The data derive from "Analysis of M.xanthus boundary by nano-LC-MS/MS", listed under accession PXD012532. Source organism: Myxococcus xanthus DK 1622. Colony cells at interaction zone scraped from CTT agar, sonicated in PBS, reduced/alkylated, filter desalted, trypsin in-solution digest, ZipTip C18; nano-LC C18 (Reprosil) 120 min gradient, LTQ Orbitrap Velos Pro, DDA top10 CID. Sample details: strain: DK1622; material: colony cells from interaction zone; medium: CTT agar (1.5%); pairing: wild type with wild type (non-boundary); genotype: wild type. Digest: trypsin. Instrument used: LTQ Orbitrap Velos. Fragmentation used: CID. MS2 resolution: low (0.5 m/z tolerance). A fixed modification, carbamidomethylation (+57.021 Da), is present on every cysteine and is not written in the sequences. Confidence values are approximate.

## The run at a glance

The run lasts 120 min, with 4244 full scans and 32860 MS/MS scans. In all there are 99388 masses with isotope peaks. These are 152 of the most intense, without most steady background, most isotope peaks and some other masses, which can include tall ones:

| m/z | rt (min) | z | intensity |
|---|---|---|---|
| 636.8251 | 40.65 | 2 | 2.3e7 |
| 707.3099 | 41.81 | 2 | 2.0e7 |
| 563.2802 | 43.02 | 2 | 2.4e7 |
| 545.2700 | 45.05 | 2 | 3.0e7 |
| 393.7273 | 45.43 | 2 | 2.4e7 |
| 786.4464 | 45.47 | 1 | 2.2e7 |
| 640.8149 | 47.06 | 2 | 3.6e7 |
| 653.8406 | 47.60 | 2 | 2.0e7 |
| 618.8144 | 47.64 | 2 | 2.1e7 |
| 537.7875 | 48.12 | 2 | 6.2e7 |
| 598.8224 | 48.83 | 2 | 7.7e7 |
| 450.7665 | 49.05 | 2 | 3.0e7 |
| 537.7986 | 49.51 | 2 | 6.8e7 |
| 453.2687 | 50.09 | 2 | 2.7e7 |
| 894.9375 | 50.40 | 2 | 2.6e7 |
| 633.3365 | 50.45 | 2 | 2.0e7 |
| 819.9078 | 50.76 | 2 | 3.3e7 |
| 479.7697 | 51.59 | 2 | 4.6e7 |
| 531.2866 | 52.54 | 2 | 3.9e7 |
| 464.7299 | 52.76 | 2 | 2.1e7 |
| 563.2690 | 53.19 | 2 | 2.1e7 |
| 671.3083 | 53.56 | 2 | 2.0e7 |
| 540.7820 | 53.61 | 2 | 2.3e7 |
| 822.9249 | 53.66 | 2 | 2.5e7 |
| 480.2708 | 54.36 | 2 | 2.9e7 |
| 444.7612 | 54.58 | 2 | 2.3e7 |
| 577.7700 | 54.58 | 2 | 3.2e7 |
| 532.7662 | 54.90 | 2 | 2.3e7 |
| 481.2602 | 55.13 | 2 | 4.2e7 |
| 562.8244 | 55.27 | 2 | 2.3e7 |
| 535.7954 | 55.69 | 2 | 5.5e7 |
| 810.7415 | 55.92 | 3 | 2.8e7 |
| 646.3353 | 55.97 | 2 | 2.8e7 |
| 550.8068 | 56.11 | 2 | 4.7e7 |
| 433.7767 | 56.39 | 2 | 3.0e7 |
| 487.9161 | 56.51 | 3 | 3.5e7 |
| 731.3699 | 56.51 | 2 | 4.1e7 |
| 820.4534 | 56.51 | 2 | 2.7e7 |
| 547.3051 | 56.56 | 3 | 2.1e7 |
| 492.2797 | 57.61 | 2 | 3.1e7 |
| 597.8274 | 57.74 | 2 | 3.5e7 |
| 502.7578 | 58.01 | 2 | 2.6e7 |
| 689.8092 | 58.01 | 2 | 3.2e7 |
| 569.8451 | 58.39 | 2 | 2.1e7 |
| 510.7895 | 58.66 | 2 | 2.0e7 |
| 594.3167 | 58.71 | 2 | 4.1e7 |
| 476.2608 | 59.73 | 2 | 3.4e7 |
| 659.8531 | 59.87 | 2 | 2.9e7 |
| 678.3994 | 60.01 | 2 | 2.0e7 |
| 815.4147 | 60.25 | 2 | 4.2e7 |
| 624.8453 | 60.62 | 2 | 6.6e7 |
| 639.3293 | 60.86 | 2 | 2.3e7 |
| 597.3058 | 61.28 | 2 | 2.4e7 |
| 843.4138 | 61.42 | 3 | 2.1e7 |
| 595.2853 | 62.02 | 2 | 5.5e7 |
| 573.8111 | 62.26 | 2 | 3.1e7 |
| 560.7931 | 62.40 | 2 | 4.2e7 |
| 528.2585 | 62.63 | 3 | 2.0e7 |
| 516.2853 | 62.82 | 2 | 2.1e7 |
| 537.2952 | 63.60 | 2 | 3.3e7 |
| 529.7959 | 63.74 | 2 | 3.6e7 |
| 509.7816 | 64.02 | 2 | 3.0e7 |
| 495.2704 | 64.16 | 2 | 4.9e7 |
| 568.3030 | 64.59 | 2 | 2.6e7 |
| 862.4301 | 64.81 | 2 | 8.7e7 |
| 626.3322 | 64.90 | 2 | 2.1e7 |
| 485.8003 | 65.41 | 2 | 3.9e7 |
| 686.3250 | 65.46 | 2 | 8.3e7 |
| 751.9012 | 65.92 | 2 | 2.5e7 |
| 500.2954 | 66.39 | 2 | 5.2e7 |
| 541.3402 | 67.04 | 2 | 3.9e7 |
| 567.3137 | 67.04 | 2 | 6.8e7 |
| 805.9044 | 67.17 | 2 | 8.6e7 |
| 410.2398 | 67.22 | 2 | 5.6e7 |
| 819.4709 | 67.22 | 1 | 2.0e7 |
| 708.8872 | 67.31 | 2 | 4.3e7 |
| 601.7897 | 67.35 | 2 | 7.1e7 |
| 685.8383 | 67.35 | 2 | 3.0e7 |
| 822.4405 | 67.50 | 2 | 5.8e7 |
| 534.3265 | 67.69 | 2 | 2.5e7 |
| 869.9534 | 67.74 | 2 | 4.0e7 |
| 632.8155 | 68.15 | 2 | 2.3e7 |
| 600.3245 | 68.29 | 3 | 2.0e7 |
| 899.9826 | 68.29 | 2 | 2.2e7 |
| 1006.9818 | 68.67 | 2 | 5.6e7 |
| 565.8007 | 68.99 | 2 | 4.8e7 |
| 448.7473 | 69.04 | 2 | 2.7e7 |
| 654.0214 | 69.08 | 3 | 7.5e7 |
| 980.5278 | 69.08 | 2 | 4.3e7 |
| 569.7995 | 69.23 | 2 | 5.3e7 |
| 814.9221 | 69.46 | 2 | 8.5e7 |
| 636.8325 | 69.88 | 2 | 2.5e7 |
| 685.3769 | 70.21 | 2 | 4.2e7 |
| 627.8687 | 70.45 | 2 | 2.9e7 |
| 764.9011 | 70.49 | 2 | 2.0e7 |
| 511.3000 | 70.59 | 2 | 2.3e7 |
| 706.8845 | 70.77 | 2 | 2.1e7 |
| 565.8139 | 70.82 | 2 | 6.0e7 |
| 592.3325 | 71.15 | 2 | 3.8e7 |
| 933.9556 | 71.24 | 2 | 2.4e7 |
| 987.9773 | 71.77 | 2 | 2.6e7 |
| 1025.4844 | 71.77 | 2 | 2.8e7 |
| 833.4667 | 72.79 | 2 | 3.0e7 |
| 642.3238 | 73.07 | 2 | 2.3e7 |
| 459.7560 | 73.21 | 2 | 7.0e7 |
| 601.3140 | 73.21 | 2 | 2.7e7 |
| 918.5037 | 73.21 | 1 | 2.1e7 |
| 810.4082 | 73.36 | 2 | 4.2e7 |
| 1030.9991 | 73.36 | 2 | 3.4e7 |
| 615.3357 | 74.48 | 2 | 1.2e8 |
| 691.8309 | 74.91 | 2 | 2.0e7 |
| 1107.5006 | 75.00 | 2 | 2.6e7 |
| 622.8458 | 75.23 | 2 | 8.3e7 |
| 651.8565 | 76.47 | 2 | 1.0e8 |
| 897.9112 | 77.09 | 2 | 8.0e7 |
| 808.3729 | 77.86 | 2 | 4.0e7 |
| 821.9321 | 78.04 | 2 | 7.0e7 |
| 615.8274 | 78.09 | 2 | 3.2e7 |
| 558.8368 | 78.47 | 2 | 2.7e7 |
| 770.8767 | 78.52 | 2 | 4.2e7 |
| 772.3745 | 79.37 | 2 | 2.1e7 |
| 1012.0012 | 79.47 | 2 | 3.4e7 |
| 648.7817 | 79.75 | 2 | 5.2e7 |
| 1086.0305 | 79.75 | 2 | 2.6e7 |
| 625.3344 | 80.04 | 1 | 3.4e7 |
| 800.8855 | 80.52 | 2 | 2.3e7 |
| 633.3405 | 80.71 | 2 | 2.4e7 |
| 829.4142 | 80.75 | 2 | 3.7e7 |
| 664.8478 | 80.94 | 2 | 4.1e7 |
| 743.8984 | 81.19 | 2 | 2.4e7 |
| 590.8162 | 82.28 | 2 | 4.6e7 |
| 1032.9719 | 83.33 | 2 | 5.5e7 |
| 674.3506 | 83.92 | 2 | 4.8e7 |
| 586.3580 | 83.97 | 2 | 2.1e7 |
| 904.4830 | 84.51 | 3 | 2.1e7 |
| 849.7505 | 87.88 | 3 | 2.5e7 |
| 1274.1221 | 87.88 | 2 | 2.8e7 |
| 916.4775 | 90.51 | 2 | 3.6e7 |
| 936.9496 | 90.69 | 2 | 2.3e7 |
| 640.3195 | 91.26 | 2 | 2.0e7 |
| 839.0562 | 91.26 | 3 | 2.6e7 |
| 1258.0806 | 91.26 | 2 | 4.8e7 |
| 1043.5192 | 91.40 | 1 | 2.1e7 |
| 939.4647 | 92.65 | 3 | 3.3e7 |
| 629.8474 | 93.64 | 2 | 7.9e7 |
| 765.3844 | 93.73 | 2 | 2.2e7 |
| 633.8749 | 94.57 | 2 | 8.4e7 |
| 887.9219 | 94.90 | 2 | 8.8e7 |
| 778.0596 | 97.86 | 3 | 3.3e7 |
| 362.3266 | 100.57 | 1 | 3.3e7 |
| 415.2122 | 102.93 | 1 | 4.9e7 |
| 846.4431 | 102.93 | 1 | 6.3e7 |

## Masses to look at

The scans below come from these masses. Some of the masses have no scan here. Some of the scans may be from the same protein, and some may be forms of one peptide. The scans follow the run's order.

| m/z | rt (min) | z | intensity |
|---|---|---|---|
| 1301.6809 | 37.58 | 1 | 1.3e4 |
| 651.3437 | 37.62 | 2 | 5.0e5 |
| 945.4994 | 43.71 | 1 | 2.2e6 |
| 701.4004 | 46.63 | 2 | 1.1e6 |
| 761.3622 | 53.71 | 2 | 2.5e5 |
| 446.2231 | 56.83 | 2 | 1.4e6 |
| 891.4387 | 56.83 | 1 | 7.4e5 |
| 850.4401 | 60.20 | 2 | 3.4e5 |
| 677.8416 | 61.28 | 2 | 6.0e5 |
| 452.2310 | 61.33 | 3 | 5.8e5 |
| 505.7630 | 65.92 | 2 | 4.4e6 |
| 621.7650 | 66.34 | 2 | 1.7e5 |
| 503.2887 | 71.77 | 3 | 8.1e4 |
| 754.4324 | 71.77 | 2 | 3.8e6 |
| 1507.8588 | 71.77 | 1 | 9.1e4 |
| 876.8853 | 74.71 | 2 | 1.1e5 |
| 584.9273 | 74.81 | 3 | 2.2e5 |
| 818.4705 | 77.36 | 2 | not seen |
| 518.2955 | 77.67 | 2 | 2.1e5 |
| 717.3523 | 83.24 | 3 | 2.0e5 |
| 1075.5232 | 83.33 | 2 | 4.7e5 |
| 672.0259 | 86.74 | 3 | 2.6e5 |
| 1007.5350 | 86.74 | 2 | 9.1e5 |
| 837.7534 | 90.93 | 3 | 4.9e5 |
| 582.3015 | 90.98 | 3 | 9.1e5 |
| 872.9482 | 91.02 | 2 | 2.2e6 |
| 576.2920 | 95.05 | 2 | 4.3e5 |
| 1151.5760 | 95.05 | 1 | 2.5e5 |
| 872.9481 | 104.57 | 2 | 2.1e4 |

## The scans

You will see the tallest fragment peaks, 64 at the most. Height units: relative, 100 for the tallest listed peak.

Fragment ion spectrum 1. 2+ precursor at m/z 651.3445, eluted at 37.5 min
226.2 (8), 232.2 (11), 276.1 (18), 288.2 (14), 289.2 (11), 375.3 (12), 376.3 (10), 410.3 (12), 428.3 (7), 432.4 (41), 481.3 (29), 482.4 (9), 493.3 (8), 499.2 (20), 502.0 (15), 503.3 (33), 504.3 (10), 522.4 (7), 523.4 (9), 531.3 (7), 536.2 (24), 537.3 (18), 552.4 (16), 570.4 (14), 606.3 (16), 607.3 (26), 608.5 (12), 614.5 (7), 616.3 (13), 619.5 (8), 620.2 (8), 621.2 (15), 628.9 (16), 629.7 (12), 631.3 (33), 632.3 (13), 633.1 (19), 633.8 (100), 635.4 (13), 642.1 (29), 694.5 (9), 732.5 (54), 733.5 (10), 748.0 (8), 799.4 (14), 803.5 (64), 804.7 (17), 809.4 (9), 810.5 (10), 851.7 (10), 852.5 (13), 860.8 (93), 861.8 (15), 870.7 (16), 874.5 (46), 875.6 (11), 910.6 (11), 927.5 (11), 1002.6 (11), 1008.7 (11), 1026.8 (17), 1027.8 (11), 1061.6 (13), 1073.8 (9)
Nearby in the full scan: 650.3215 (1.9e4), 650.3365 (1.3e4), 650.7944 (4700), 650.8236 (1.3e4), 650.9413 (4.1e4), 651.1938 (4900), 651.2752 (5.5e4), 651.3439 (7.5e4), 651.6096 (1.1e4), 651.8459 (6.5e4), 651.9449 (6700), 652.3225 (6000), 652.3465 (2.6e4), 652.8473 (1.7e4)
Proposed peptide: EVAQAATQAGVTR (0.99)
Protein: Class II glutamine amidotransferase domain protein (MXAN_2748, Q1D8Q8)
Peak annotations:
y2 276.1
y3 375.3
b4-H2O 410.3
b4 428.3
y4 432.4
b5-H2O 481.3
b5 499.2
y10++ 502.0
y5 503.3
y5 isotope 504.3
b6-H2O 552.4
b6 570.4
y6-NH3 614.5
y6 631.3
y6 isotope 632.3
y7 732.5
y7 isotope 733.5
b8 799.4
y8 803.5
y8 isotope 804.7
b9-H2O 852.5
b9 870.7
y9 874.5
y9 isotope 875.6
b10 927.5
y10 1002.6
b11 1026.8
b11 isotope 1027.8
y11 1073.8

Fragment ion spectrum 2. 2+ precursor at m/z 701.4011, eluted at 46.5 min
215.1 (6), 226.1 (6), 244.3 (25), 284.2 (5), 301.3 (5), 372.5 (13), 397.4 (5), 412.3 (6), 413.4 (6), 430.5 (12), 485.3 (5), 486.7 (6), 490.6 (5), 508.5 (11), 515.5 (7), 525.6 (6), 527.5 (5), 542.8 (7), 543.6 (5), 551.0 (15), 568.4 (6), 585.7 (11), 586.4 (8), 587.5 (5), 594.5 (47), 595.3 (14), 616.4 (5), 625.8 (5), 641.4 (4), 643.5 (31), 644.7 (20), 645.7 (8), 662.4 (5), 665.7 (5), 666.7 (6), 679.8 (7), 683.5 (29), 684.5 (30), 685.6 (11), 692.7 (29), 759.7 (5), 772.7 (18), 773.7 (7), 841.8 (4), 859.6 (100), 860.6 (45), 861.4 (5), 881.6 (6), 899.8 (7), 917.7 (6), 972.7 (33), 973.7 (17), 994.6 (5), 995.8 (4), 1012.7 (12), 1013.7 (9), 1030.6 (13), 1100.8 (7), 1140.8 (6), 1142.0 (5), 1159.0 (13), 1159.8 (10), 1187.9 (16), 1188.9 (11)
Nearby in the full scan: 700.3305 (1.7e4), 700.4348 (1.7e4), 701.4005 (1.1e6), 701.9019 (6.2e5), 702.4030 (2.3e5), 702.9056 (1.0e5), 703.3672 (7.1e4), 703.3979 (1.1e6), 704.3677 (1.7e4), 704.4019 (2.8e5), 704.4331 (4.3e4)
Proposed peptide: LTSQISEGTLKPK (0.99)
Protein: Transcription termination/antitermination protein NusG (nusG, Q1D7U8)
Peak annotations:
b2 215.1
y2 244.3
b3-H2O 284.2
y3 372.5
b4-H2O 412.3
b4-NH3 413.4
b4 430.5
y4 485.3
a5 515.5
b5-H2O 525.6
y10++ 551.0
y11-H2O++ 585.7
y11++ 594.5
y6 643.5
parent-H2O++ 692.7
b7 759.7
y7 772.7
y7 isotope 773.7
y8-H2O 841.8
y8 859.6
y8 isotope 860.6
b9 917.7
y9 972.7
y9 isotope 973.7
b10-H2O 1012.7
b10 1030.6
y10 1100.8
b11-H2O 1140.8
b11 1159.0
y11 1187.9
y11 isotope 1188.9

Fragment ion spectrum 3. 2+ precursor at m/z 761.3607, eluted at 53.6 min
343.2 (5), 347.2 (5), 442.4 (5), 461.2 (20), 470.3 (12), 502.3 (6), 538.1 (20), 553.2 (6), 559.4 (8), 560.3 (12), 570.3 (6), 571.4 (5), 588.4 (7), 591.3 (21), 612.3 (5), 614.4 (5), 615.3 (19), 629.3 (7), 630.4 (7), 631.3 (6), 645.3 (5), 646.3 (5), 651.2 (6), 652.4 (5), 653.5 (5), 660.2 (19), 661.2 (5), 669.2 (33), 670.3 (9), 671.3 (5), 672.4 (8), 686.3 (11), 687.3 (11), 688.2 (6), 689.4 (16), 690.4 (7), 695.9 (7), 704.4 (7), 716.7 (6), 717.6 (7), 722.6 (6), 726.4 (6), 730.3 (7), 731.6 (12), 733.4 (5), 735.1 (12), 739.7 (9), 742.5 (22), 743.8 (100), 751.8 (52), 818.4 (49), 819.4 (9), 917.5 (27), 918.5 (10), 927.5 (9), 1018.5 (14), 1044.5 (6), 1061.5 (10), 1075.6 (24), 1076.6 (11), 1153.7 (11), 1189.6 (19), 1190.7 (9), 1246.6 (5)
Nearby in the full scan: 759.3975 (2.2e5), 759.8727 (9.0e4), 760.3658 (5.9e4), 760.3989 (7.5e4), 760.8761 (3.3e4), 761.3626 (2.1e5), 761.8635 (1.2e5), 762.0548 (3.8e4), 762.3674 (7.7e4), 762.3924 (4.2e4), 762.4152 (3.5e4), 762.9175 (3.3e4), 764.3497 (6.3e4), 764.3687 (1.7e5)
Proposed peptide: ANFNGTVEEVNAEK (0.99)
Protein: Transcription termination/antitermination protein NusG (nusG, Q1D7U8)
Peak annotations:
y3 347.2
y4 461.2
y5 560.3
y12++ 669.2
y6-NH3 672.4
b7-H2O 686.3
b7-NH3 687.3
b7-NH3 isotope 688.2
y6 689.4
y6 isotope 690.4
b7 704.4
y7 818.4
y7 isotope 819.4
y8 917.5
y8 isotope 918.5
y9 1018.5
b10-NH3 1044.5
b10 1061.5
y10 1075.6
y10 isotope 1076.6
y11 1189.6
y11 isotope 1190.7
b12 1246.6

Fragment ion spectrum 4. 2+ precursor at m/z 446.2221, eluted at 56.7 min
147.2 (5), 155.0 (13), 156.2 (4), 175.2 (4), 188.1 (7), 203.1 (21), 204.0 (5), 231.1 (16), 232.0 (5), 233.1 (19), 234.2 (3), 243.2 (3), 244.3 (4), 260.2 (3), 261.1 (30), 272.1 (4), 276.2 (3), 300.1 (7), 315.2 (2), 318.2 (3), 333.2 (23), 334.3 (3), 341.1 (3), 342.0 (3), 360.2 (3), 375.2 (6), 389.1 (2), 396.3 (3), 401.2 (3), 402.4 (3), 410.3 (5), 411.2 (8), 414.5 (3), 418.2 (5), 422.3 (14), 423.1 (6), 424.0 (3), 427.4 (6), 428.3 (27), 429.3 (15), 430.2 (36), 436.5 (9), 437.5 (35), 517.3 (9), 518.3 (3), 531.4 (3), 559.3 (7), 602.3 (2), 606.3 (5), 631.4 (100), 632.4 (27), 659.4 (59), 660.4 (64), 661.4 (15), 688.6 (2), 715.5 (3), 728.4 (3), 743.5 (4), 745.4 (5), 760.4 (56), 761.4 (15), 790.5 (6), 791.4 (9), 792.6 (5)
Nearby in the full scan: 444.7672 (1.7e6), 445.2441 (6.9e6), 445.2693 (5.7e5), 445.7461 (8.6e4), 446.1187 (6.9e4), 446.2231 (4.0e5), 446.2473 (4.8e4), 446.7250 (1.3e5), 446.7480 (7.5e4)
Proposed peptide: MENAIWK (0.95)
Protein: Isocitrate dehydrogenase, NAD-dependent (MXAN_6337, Q1CYR1)
Peak annotations:
y1 147.2
a2 233.1
b2 261.1
y2-H2O 315.2
y2 333.2
b3 375.2
a4 418.2
y3-H2O 428.3
parent-H2O++ 437.5
y4 517.3
y4 isotope 518.3
b5 559.3
y5 631.4
y5 isotope 632.4
b6-NH3 728.4
b6 745.4
y6 760.4
y6 isotope 761.4

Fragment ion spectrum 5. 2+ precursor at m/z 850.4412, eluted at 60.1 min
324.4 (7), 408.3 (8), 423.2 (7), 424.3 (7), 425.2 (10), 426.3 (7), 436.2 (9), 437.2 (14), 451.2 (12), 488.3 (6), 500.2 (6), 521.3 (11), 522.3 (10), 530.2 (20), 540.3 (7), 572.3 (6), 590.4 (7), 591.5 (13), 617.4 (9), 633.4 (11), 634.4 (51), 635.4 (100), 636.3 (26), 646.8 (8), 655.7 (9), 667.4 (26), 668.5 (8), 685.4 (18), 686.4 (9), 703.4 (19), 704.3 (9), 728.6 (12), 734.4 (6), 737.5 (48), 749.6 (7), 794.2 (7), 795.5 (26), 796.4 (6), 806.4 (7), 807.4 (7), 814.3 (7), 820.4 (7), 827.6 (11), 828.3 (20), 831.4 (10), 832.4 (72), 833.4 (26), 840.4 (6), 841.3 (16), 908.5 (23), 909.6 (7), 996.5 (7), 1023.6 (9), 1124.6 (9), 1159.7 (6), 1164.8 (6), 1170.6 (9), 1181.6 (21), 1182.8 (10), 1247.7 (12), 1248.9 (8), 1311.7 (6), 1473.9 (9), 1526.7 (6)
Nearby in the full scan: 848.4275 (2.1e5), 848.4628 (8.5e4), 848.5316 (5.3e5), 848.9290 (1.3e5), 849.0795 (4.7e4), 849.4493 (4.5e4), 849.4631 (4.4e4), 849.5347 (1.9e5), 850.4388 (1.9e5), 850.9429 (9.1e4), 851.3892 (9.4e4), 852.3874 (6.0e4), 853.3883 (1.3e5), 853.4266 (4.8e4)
Proposed peptide: LIYEGTDLQHNLQR (0.99)
Protein: DofB protein (dofB, Q1D4M7)
Peak annotations:
y4 530.2
y10++ 591.5
y11-H2O++ 646.8
y5 667.4
y5 isotope 668.5
y12++ 737.5
y6 795.5
y6 isotope 796.4
y7 908.5
y7 isotope 909.6
y8 1023.6
y9 1124.6
b10 1170.6
y10 1181.6
y10 isotope 1182.8
y12 1473.9

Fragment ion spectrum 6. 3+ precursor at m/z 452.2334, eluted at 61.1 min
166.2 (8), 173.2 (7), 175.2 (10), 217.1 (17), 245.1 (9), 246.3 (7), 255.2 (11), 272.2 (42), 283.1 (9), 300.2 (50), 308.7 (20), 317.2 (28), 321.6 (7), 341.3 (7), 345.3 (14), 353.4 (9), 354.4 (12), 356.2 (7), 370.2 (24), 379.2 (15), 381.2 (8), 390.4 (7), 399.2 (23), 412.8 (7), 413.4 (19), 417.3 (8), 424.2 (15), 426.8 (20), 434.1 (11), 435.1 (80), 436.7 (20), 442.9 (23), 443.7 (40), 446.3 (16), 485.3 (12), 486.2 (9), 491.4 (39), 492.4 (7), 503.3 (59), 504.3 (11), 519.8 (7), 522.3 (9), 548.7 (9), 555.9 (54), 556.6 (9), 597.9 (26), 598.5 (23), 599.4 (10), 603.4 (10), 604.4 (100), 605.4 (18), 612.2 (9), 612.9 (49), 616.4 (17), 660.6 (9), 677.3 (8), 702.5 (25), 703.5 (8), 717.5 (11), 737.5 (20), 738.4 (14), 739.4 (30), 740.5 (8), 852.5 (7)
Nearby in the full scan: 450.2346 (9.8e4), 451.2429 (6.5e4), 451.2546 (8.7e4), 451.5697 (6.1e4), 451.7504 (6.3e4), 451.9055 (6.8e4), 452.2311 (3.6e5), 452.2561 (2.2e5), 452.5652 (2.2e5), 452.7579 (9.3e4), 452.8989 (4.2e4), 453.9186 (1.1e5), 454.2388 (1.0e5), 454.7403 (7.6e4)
Proposed peptide: MLDHLELGEAAR (0.99)
Protein: Isocitrate dehydrogenase, NAD-dependent (MXAN_6337, Q1CYR1)
Peak annotations:
y1 175.2
a2 217.1
b2 245.1
y6++ 308.7
y3 317.2
b6++ 370.2
b7++ 426.8
y4 446.3
y5-H2O 485.3
y5 503.3
y5 isotope 504.3
b9++ 519.8
y6 616.4
b6 739.4
b6 isotope 740.5
b7 852.5

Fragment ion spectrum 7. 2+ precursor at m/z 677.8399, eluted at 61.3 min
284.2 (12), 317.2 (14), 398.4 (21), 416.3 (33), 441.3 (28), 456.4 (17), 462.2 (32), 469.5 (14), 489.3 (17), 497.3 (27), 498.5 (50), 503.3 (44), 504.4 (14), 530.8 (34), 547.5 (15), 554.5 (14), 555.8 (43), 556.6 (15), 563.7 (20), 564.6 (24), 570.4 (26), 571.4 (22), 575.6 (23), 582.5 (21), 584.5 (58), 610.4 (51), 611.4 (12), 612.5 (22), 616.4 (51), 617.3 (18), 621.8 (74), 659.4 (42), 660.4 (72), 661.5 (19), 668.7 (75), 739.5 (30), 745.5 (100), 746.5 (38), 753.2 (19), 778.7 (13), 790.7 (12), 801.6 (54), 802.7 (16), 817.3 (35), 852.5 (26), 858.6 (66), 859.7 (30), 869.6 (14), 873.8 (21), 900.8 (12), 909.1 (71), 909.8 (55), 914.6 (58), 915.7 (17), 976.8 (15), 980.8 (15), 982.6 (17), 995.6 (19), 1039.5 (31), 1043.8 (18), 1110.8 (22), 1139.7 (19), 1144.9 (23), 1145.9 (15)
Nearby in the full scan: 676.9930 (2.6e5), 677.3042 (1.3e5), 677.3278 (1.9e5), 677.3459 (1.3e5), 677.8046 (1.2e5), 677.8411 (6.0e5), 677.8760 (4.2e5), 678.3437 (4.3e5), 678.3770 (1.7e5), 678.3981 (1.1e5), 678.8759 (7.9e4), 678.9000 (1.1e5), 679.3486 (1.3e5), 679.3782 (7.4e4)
The same neutral mass as scan 6, in a different charge state and at about the same time. Recurring here: that scan's b6, b7, y3, y5 and y6.
Proposed peptide: MLDHLELGEAAR (0.99)
Protein: Isocitrate dehydrogenase, NAD-dependent (MXAN_6337, Q1CYR1)
Peak annotations:
y3 317.2
b4 497.3
y9++ 498.5
y5 503.3
y5 isotope 504.4
a5 582.5
b5 610.4
b5 isotope 611.4
y11++ 612.5
y6 616.4
y6 isotope 617.3
parent-H2O++ 668.7
b6 739.5
y7 745.5
y7 isotope 746.5
b7 852.5
y8 858.6
y8 isotope 859.7
y9 995.6
y10 1110.8

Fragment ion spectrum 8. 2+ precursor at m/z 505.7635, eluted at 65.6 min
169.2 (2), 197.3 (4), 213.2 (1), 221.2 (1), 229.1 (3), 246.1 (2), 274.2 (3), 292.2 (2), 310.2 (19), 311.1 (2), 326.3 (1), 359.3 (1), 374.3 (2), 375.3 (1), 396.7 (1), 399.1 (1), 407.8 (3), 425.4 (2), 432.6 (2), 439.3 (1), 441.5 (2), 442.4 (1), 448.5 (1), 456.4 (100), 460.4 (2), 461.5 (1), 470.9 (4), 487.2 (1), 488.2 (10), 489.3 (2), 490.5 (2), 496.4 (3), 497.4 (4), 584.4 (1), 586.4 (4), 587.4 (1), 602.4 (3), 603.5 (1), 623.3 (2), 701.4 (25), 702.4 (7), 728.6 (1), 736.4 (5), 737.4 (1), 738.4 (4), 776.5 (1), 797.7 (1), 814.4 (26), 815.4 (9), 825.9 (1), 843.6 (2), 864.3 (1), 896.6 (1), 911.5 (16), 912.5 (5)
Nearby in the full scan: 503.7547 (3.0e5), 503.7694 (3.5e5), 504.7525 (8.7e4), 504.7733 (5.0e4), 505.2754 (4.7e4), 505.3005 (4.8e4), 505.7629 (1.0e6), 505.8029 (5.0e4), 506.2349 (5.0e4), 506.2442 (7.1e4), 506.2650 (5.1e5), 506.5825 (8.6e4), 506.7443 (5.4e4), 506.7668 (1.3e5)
Proposed peptide: VPLDFEYK (0.99)
Protein: Isocitrate dehydrogenase, NAD-dependent (MXAN_6337, Q1CYR1)
Peak annotations:
a2 169.2
b2 197.3
y2 or b3 310.2
y6++ 407.8
b4 425.4
y7++ 456.4
y4 586.4
y4 isotope 587.4
y5 or b6 701.4
y6 814.4
y6 isotope 815.4
y7 911.5
y7 isotope 912.5

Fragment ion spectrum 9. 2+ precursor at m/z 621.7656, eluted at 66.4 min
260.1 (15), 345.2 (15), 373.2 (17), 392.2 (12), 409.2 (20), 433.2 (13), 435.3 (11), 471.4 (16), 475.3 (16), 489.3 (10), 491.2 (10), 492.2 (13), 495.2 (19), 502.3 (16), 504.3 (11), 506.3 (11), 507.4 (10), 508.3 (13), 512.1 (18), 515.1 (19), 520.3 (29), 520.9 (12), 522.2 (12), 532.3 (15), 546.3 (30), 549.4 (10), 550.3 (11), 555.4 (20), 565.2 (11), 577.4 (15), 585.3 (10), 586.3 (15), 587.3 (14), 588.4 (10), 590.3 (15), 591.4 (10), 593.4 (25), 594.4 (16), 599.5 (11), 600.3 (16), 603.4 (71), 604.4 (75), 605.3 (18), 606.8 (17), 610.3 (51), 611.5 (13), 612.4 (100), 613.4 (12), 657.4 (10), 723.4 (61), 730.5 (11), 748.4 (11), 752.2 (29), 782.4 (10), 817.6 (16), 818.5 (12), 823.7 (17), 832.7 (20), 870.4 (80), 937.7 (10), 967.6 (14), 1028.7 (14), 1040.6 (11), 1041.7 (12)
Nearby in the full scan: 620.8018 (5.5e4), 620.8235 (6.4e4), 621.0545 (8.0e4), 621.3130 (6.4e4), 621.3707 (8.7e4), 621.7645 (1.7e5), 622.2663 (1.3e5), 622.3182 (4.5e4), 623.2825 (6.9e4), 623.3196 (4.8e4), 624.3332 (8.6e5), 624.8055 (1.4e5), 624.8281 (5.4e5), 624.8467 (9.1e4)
Proposed peptide: SDGLFLDCCR (0.99)
Protein: Isocitrate dehydrogenase, NAD-dependent (MXAN_6337, Q1CYR1)
Peak annotations:
b3 260.1
a4 345.2
b4 373.2
y3 495.2
b5-H2O 502.3
b5 520.3
y8++ 520.9
y4 610.3
parent-H2O++ 612.4
y5 723.4
b7-H2O 730.5
b7 748.4
y6 870.4
y8 1040.6

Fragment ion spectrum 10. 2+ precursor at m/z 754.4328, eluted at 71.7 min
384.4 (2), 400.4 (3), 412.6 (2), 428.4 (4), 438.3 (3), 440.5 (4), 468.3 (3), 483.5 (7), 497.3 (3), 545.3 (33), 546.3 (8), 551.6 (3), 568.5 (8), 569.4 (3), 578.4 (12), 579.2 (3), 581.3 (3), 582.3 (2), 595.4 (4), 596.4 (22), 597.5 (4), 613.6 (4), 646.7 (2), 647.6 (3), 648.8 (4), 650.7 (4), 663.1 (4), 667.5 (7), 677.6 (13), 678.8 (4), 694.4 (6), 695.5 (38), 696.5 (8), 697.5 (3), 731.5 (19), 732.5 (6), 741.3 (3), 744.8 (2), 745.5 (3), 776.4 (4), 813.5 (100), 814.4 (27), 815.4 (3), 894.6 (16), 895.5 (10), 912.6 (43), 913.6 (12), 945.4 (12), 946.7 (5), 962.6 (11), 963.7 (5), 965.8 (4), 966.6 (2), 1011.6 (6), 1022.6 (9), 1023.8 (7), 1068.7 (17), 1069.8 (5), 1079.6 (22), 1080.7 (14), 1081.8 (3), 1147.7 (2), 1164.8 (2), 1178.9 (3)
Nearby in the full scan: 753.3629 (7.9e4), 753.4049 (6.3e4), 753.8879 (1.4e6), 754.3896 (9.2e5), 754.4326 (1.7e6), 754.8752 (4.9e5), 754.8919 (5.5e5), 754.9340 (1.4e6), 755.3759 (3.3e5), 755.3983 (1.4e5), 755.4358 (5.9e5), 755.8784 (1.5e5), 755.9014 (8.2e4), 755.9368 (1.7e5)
Proposed peptide: LVGGLGVVPGANIGER (0.90)
Protein: Isocitrate dehydrogenase, NAD-dependent (MXAN_6337, Q1CYR1)
Peak annotations:
a7 568.5
b7-H2O 578.4
b7-H2O isotope 579.2
b7 596.4
b7 isotope 597.5
a8 667.5
b8-H2O 677.6
b8 695.5
b8 isotope 696.5
parent-H2O++ 745.5
y8 813.5
y8 isotope 814.4
y9-H2O 894.6
y9 912.6
y9 isotope 913.6
y10 1011.6
y11 1068.7
y11 isotope 1069.8
b13 1147.7

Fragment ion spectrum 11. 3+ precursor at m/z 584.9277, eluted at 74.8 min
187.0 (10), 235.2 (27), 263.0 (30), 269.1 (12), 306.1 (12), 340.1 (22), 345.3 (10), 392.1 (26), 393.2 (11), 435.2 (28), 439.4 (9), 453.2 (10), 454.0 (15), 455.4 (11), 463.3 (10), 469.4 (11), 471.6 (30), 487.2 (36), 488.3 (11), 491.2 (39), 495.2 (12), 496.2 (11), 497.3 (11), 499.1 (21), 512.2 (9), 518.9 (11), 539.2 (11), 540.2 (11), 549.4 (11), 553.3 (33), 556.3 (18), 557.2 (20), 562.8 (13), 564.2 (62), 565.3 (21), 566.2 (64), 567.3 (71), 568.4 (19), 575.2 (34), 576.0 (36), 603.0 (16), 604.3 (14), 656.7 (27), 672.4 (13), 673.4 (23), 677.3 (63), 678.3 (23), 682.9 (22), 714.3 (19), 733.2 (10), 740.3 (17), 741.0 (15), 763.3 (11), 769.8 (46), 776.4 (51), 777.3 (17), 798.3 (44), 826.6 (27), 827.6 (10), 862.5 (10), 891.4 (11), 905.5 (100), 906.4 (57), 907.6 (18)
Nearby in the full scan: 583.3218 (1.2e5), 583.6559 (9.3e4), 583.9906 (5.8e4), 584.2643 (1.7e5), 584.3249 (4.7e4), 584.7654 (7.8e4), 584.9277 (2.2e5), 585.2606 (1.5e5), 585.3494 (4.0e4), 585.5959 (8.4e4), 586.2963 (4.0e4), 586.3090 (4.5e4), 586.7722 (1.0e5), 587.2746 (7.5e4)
Proposed peptide: TGDDCVYLDMTHLGR (0.99)
Protein: L-aspartate oxidase (nadB, Q1D3H8)
Peak annotations:
y3 345.3
y8++ 471.6
y9++ 553.3
y10++ 603.0
y11++ 682.9
y6 714.3
y12++ 740.3
y13++ 798.3
y14++ 826.6

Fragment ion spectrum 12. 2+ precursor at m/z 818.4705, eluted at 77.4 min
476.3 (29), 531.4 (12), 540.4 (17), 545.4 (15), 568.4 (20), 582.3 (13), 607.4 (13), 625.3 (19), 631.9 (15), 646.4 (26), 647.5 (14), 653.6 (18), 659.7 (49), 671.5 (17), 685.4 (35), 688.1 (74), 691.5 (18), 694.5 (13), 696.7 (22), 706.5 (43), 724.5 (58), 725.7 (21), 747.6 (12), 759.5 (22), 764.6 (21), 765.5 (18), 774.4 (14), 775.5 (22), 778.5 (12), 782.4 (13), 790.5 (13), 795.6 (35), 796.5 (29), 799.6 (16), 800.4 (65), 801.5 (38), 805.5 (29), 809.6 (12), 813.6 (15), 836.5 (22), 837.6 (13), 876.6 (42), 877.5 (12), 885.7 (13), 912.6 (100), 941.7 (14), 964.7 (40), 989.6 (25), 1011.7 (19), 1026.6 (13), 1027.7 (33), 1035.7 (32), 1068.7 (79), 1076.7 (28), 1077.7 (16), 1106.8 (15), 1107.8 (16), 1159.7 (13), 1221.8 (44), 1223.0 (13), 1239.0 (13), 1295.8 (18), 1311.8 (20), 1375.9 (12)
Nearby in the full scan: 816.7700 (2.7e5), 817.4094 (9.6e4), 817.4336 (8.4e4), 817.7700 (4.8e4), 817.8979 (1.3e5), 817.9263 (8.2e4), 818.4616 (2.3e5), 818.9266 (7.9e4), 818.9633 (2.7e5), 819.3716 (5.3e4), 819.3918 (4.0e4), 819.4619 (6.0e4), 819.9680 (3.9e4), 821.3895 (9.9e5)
Compared with scan 10, this peptide measures about 128.08 Da heavier. The peaks in common include scan 10's y8, y9, y10 and y11. Shifted by that mass: that scan's b7 to 724.5 (b9 here).
Proposed peptide: AGLVGGLGVVPGANIGER (0.70)
Protein: Isocitrate dehydrogenase, NAD-dependent (MXAN_6337, Q1CYR1), if the peptide is right
Peak annotations:
a7 540.4
b7 568.4
b8-H2O 607.4
b8 625.3
y6 659.7
b9-H2O 706.5
b9 724.5
b9 isotope 725.7
b10-H2O 805.5
parent-H2O++ 809.6
y8 813.6
y9 912.6
y10 1011.7
y11 1068.7
y14 1295.8

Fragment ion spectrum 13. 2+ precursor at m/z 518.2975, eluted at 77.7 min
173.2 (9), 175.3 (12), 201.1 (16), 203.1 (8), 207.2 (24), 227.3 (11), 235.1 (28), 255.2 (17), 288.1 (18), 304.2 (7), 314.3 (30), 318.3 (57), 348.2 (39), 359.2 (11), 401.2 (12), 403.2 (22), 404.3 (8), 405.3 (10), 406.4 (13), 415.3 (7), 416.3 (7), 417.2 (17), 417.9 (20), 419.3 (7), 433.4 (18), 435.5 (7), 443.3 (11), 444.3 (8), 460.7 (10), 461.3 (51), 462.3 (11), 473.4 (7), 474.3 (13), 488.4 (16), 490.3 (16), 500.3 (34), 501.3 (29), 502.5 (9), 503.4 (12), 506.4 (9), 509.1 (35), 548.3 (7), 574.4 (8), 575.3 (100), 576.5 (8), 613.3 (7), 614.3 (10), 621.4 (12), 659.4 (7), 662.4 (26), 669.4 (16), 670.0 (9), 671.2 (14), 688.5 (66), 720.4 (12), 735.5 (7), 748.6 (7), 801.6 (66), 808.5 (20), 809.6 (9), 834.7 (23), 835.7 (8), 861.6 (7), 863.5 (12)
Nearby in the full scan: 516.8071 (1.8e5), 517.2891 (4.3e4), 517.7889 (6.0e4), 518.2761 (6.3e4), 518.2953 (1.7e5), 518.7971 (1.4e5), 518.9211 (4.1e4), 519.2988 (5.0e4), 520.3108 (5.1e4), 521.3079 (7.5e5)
Proposed peptide: SFLISEALR (0.99)
Protein: L-aspartate oxidase (nadB, Q1D3H8)
Peak annotations:
y1 175.3
a2 207.2
b2 235.1
y2 or y5++ 288.1
b3 348.2
y3 359.2
y7++ 401.2
b4-H2O 443.3
b4 461.3
b4 isotope 462.3
y4 488.4
parent-H2O++ 509.1
b5 548.3
y5 575.3
y5 isotope 576.5
b6-H2O 659.4
y6 688.5
a7 720.4
b7 748.6
y7 801.6
b8 861.6

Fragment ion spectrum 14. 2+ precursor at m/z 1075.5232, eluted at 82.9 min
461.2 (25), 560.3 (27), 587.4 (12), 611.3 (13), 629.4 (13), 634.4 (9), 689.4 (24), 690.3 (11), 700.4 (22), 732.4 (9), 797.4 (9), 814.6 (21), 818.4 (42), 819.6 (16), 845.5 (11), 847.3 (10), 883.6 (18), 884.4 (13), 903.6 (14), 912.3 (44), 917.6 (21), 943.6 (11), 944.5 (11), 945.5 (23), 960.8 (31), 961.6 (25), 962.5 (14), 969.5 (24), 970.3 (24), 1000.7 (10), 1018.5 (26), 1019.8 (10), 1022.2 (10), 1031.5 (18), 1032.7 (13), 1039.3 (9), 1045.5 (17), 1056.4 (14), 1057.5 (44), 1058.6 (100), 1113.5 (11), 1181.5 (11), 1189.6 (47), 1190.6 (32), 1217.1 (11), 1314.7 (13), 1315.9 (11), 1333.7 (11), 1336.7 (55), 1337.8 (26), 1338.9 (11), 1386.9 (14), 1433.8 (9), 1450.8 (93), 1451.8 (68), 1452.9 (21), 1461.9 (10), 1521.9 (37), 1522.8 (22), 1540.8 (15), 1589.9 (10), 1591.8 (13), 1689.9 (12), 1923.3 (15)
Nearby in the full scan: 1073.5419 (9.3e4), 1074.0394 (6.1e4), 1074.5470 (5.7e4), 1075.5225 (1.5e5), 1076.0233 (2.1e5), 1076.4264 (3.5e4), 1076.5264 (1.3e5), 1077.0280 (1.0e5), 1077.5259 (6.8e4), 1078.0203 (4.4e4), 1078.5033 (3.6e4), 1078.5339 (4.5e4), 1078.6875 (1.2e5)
Relative to scan 3, this peptide measures about 628.33 Da heavier. Recurring here: scan 3's y4, y5, y6, y7, y8, y9 and y11. Shifted by that mass: that scan's b10 to 1689.9 (b16 here).
Proposed peptide: VIDGPFANFNGTVEEVNAEK (0.99)
Protein: Transcription termination/antitermination protein NusG (nusG, Q1D7U8)
Peak annotations:
y4 461.2
y5 560.3
b6-H2O 611.3
b6 629.4
y6 689.4
y6 isotope 690.3
b7 700.4
b8-NH3 797.4
b8 814.6
y7 818.4
y7 isotope 819.6
y16++ 883.6
y17++ 912.3
y8 917.6
b9-H2O 943.6
b9-NH3 944.5
b9 961.6
b9 isotope 962.5
y18++ 969.5
y9 1018.5
b10-H2O 1057.5
b10-NH3 or y10-NH3 1058.6
y11 1189.6
y11 isotope 1190.6
b13-H2O 1314.7
y12 1336.7
y12 isotope 1337.8
a14 or y13-NH3 1433.8
y13 1450.8
y13 isotope 1451.8
b14 1461.9
y14 1521.9
y14 isotope 1522.8
b16 1689.9

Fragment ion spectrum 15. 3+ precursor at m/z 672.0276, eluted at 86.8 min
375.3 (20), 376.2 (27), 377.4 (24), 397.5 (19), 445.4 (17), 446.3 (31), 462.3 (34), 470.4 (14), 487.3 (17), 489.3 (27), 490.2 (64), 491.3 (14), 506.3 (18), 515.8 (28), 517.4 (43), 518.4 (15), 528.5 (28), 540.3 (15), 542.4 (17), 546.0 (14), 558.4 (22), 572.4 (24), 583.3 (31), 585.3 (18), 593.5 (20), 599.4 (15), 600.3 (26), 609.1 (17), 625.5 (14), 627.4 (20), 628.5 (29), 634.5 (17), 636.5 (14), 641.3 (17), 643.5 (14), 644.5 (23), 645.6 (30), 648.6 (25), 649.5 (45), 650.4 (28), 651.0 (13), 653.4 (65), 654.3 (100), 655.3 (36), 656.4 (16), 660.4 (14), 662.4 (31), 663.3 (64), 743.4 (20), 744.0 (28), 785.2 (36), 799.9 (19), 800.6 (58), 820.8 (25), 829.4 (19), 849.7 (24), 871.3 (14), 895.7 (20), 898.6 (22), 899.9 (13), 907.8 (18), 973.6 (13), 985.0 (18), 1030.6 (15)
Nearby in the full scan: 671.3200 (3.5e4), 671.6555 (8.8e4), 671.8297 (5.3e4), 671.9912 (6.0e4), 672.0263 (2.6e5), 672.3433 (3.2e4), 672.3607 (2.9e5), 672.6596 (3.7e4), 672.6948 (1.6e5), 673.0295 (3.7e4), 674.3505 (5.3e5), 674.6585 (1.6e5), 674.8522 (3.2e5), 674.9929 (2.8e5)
Proposed peptide: TVTIINGDGIGPEVMAATVR (0.99)
Protein: Isocitrate dehydrogenase, NAD-dependent (MXAN_6337, Q1CYR1)
Peak annotations:
y3 375.3
y4 446.3
y10++ 515.8
y5 517.4
y5 isotope 518.4
b5 528.5
y11++ 572.4
b6-NH3 or b13-H2O++ 625.5
b13++ 634.5
y6 648.6
y15++ 744.0
b16++ 785.2
y16++ 800.6
b17++ 820.8
b18++ or b9 871.3
y18++ 907.8
y9 973.6
y10 1030.6

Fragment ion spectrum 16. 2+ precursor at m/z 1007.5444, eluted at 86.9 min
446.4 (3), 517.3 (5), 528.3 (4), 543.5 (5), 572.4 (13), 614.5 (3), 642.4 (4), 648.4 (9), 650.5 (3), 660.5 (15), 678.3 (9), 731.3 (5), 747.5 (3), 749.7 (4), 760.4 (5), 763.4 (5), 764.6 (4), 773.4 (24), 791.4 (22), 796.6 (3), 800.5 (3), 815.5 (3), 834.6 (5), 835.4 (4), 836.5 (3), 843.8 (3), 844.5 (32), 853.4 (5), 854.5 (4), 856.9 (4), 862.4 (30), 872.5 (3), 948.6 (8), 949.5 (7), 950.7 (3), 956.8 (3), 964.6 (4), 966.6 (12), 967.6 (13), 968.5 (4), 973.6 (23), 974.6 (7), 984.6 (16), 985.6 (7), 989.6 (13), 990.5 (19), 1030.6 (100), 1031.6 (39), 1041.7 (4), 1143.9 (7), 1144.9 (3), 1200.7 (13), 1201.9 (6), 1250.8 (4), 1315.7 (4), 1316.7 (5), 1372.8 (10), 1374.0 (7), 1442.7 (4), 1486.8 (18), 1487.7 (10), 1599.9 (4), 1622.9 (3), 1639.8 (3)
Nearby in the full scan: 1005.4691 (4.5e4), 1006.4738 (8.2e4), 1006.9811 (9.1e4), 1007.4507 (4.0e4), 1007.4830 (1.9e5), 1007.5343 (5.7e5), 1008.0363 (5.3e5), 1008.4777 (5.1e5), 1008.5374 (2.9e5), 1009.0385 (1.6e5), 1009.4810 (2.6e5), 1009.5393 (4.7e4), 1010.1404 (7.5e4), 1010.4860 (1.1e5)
The same neutral mass as scan 15, at another charge and at about the same time. Recurring here: scan 15's b5, y4, y5, y6, y9, y10, y11++ and y16++.
Proposed peptide: TVTIINGDGIGPEVMAATVR (0.90)
Protein: Isocitrate dehydrogenase, NAD-dependent (MXAN_6337, Q1CYR1)
Peak annotations:
y4 446.4
y5 517.3
b5 528.3
y11++ 572.4
a6 614.5
b6 642.4
y6 648.4
y7 747.5
y16-H2O++ 791.4
y16++ 800.5
b9-H2O 853.4
b10-H2O 966.6
b10-NH3 967.6
b10-NH3 isotope 968.5
y9 973.6
y9 isotope 974.6
b10 984.6
b10 isotope 985.6
y10 1030.6
y10 isotope 1031.6
b11 1041.7
y12 1200.7
b13-NH3 1250.8
y13 1315.7
y14 1372.8
y15 1486.8
y15 isotope 1487.7
y16 1599.9
b17-NH3 1622.9
b17 1639.8

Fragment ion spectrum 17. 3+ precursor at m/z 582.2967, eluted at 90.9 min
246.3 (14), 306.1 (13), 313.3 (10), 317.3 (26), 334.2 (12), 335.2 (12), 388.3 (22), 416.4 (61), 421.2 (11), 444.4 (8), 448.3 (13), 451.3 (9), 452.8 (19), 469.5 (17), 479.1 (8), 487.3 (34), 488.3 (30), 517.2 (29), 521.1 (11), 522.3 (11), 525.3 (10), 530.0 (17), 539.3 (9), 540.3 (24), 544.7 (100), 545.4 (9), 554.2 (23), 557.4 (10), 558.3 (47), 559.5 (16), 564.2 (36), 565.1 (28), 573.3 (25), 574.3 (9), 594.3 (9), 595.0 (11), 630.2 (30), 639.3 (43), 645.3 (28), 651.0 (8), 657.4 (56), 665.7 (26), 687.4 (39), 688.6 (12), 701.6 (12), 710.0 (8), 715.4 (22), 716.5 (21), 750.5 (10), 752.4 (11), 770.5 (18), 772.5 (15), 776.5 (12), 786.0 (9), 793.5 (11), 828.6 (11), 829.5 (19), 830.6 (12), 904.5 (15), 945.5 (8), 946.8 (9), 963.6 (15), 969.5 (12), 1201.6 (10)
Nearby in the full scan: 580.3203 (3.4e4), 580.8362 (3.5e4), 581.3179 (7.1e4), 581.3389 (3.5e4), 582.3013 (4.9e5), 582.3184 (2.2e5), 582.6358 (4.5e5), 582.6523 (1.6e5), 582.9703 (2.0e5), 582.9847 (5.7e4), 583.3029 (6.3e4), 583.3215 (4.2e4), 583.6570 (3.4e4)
Proposed peptide: EDVTLVLAQMQEAAAR (0.90)
Protein: DofB protein (dofB, Q1D4M7)
Peak annotations:
y2 246.3
y3 317.3
y4 388.3
b8++ 421.2
y8++ 452.8
y5 517.2
b5-H2O 540.3
y10++ 544.7
b5 558.3
b5 isotope 559.5
y11++ 594.3
b6-H2O 639.3
y6 645.3
y12++ 651.0
b6 657.4
y13++ 701.6
b14++ 750.5
b7-H2O 752.4
b7 770.5
y7 776.5
b15++ 786.0
y8 904.5
b9 969.5

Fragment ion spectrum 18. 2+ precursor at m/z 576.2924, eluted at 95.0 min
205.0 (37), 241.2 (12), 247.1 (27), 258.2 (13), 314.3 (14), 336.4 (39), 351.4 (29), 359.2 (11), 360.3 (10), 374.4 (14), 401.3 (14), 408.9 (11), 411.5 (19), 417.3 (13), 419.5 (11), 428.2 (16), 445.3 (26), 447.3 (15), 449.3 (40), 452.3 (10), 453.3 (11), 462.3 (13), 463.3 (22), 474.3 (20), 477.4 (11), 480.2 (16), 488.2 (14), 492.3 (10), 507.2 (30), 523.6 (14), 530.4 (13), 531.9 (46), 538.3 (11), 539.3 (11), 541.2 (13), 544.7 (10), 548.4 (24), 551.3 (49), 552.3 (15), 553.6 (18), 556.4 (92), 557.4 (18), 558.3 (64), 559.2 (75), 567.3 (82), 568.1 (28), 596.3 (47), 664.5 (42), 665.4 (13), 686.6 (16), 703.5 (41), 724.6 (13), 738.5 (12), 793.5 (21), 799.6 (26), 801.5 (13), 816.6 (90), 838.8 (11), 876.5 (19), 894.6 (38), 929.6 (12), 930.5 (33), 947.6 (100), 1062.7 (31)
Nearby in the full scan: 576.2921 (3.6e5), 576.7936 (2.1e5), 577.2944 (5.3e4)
Proposed peptide: TVLNQFLMDA (0.99)
Protein: DofB protein (dofB, Q1D4M7)
Peak annotations:
y2 205.0
b3 314.3
y3 336.4
b4-NH3 411.5
b4 428.2
y4 449.3
b5-H2O 538.3
b5 556.4
b5 isotope 557.4
parent-H2O++ 567.3
y5 596.3
b6 703.5
y6 724.6
b7-NH3 799.6
b7 816.6
b8-H2O 929.6
b8 947.6
b9 1062.7

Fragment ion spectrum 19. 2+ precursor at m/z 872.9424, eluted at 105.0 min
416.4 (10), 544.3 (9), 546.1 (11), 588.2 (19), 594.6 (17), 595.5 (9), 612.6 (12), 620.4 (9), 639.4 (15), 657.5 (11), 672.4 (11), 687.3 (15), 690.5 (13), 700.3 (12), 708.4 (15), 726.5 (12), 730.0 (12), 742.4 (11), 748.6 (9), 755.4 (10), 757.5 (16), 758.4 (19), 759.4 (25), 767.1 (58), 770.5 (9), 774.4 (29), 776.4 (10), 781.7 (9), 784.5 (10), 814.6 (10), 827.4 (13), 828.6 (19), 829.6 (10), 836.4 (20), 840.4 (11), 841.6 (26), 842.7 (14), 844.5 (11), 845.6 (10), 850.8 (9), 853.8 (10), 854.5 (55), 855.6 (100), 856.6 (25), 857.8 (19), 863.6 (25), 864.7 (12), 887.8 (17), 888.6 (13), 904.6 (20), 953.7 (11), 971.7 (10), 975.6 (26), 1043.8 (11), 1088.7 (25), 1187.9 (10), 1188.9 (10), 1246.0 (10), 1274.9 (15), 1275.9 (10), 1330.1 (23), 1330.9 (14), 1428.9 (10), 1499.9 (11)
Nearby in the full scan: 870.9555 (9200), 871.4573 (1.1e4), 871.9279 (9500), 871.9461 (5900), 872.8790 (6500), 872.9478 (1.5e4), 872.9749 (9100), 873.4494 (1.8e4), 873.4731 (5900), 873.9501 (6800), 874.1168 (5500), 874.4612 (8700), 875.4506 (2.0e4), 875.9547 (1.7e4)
Same neutral mass as scan 17, at another charge, but 14 min later. The peaks in common include scan 17's b6, b7, y7, y8 and y11++.
Proposed peptide: EDVTLVLAQMQEAAAR (0.90)
Protein: DofB protein (dofB, Q1D4M7)
Peak annotations:
y11++ 594.6
b6-H2O 639.4
b6 657.5
y7-H2O 758.4
y7-NH3 759.4
b7 770.5
y7 776.4
b8 841.6
b8 isotope 842.7
y8 904.6
y9 975.6
y10 1088.7
y11 1187.9
y11 isotope 1188.9
b13 1428.9
b14 1499.9

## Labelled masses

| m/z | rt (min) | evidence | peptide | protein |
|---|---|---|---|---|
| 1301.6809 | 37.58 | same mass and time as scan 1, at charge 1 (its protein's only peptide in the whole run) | EVAQAATQAGVTR | Class II glutamine amidotransferase domain protein (Q1D8Q8) (rests on one peptide) |
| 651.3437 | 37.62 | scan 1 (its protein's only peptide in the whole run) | EVAQAATQAGVTR | Class II glutamine amidotransferase domain protein (Q1D8Q8) (rests on one peptide) |
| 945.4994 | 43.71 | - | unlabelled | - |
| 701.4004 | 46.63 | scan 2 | LTSQISEGTLKPK | nusG |
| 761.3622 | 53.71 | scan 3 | ANFNGTVEEVNAEK | nusG |
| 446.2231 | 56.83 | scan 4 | MENAIWK | Isocitrate dehydrogenase, NAD-dependent (Q1CYR1) |
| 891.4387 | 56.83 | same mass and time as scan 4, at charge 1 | MENAIWK | Isocitrate dehydrogenase, NAD-dependent (Q1CYR1) |
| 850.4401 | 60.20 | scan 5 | LIYEGTDLQHNLQR | dofB |
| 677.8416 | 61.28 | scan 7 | MLDHLELGEAAR | Isocitrate dehydrogenase, NAD-dependent (Q1CYR1) |
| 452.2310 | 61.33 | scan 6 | MLDHLELGEAAR | Isocitrate dehydrogenase, NAD-dependent (Q1CYR1) |
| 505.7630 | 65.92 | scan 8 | VPLDFEYK | Isocitrate dehydrogenase, NAD-dependent (Q1CYR1) |
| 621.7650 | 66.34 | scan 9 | SDGLFLDCCR | Isocitrate dehydrogenase, NAD-dependent (Q1CYR1) |
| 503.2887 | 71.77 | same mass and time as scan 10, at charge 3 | LVGGLGVVPGANIGER | Isocitrate dehydrogenase, NAD-dependent (Q1CYR1) |
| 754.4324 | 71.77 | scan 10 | LVGGLGVVPGANIGER | Isocitrate dehydrogenase, NAD-dependent (Q1CYR1) |
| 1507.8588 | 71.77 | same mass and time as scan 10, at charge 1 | LVGGLGVVPGANIGER | Isocitrate dehydrogenase, NAD-dependent (Q1CYR1) |
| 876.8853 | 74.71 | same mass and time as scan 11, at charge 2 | TGDDCVYLDMTHLGR | nadB |
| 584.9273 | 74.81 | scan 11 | TGDDCVYLDMTHLGR | nadB |
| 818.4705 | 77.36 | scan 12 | AGLVGGLGVVPGANIGER (uncertain) | Isocitrate dehydrogenase, NAD-dependent (Q1CYR1), if the peptide is right |
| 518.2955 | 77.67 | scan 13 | SFLISEALR | nadB |
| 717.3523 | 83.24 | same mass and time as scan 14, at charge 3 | VIDGPFANFNGTVEEVNAEK | nusG |
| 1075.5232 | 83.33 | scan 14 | VIDGPFANFNGTVEEVNAEK | nusG |
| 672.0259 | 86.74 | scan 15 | TVTIINGDGIGPEVMAATVR | Isocitrate dehydrogenase, NAD-dependent (Q1CYR1) |
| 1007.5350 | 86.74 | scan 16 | TVTIINGDGIGPEVMAATVR | Isocitrate dehydrogenase, NAD-dependent (Q1CYR1) |
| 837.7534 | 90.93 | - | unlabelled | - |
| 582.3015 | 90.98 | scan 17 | EDVTLVLAQMQEAAAR | dofB |
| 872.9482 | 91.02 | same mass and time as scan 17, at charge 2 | EDVTLVLAQMQEAAAR | dofB |
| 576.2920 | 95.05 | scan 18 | TVLNQFLMDA | dofB |
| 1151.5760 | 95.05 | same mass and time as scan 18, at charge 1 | TVLNQFLMDA | dofB |
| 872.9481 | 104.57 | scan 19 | EDVTLVLAQMQEAAAR | dofB |

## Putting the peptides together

- Scans 2, 3 and 14: 3 peptides of Transcription termination/antitermination protein NusG (nusG, Q1D7U8). These scans cover residues 108-120 and 133-152 of its 180 residues.
- Scans 4, 6, 7, 8, 9, 10, 15 and 16: 6 peptides of Isocitrate dehydrogenase, NAD-dependent (MXAN_6337, Q1CYR1). These scans cover residues 6-25, 32-39, 180-189, 239-254, 286-297 and 299-305 of its 334 residues. Scan 12 may belong here too.
- Scans 5, 17, 18 and 19: 3 peptides of DofB protein (dofB, Q1D4M7). These scans cover residues 26-41, 65-74 and 84-97 of its 149 residues.
- Scans 11 and 13: 2 peptides of L-aspartate oxidase (nadB, Q1D3H8). These scans cover residues 246-254 and 295-309 of its 529 residues.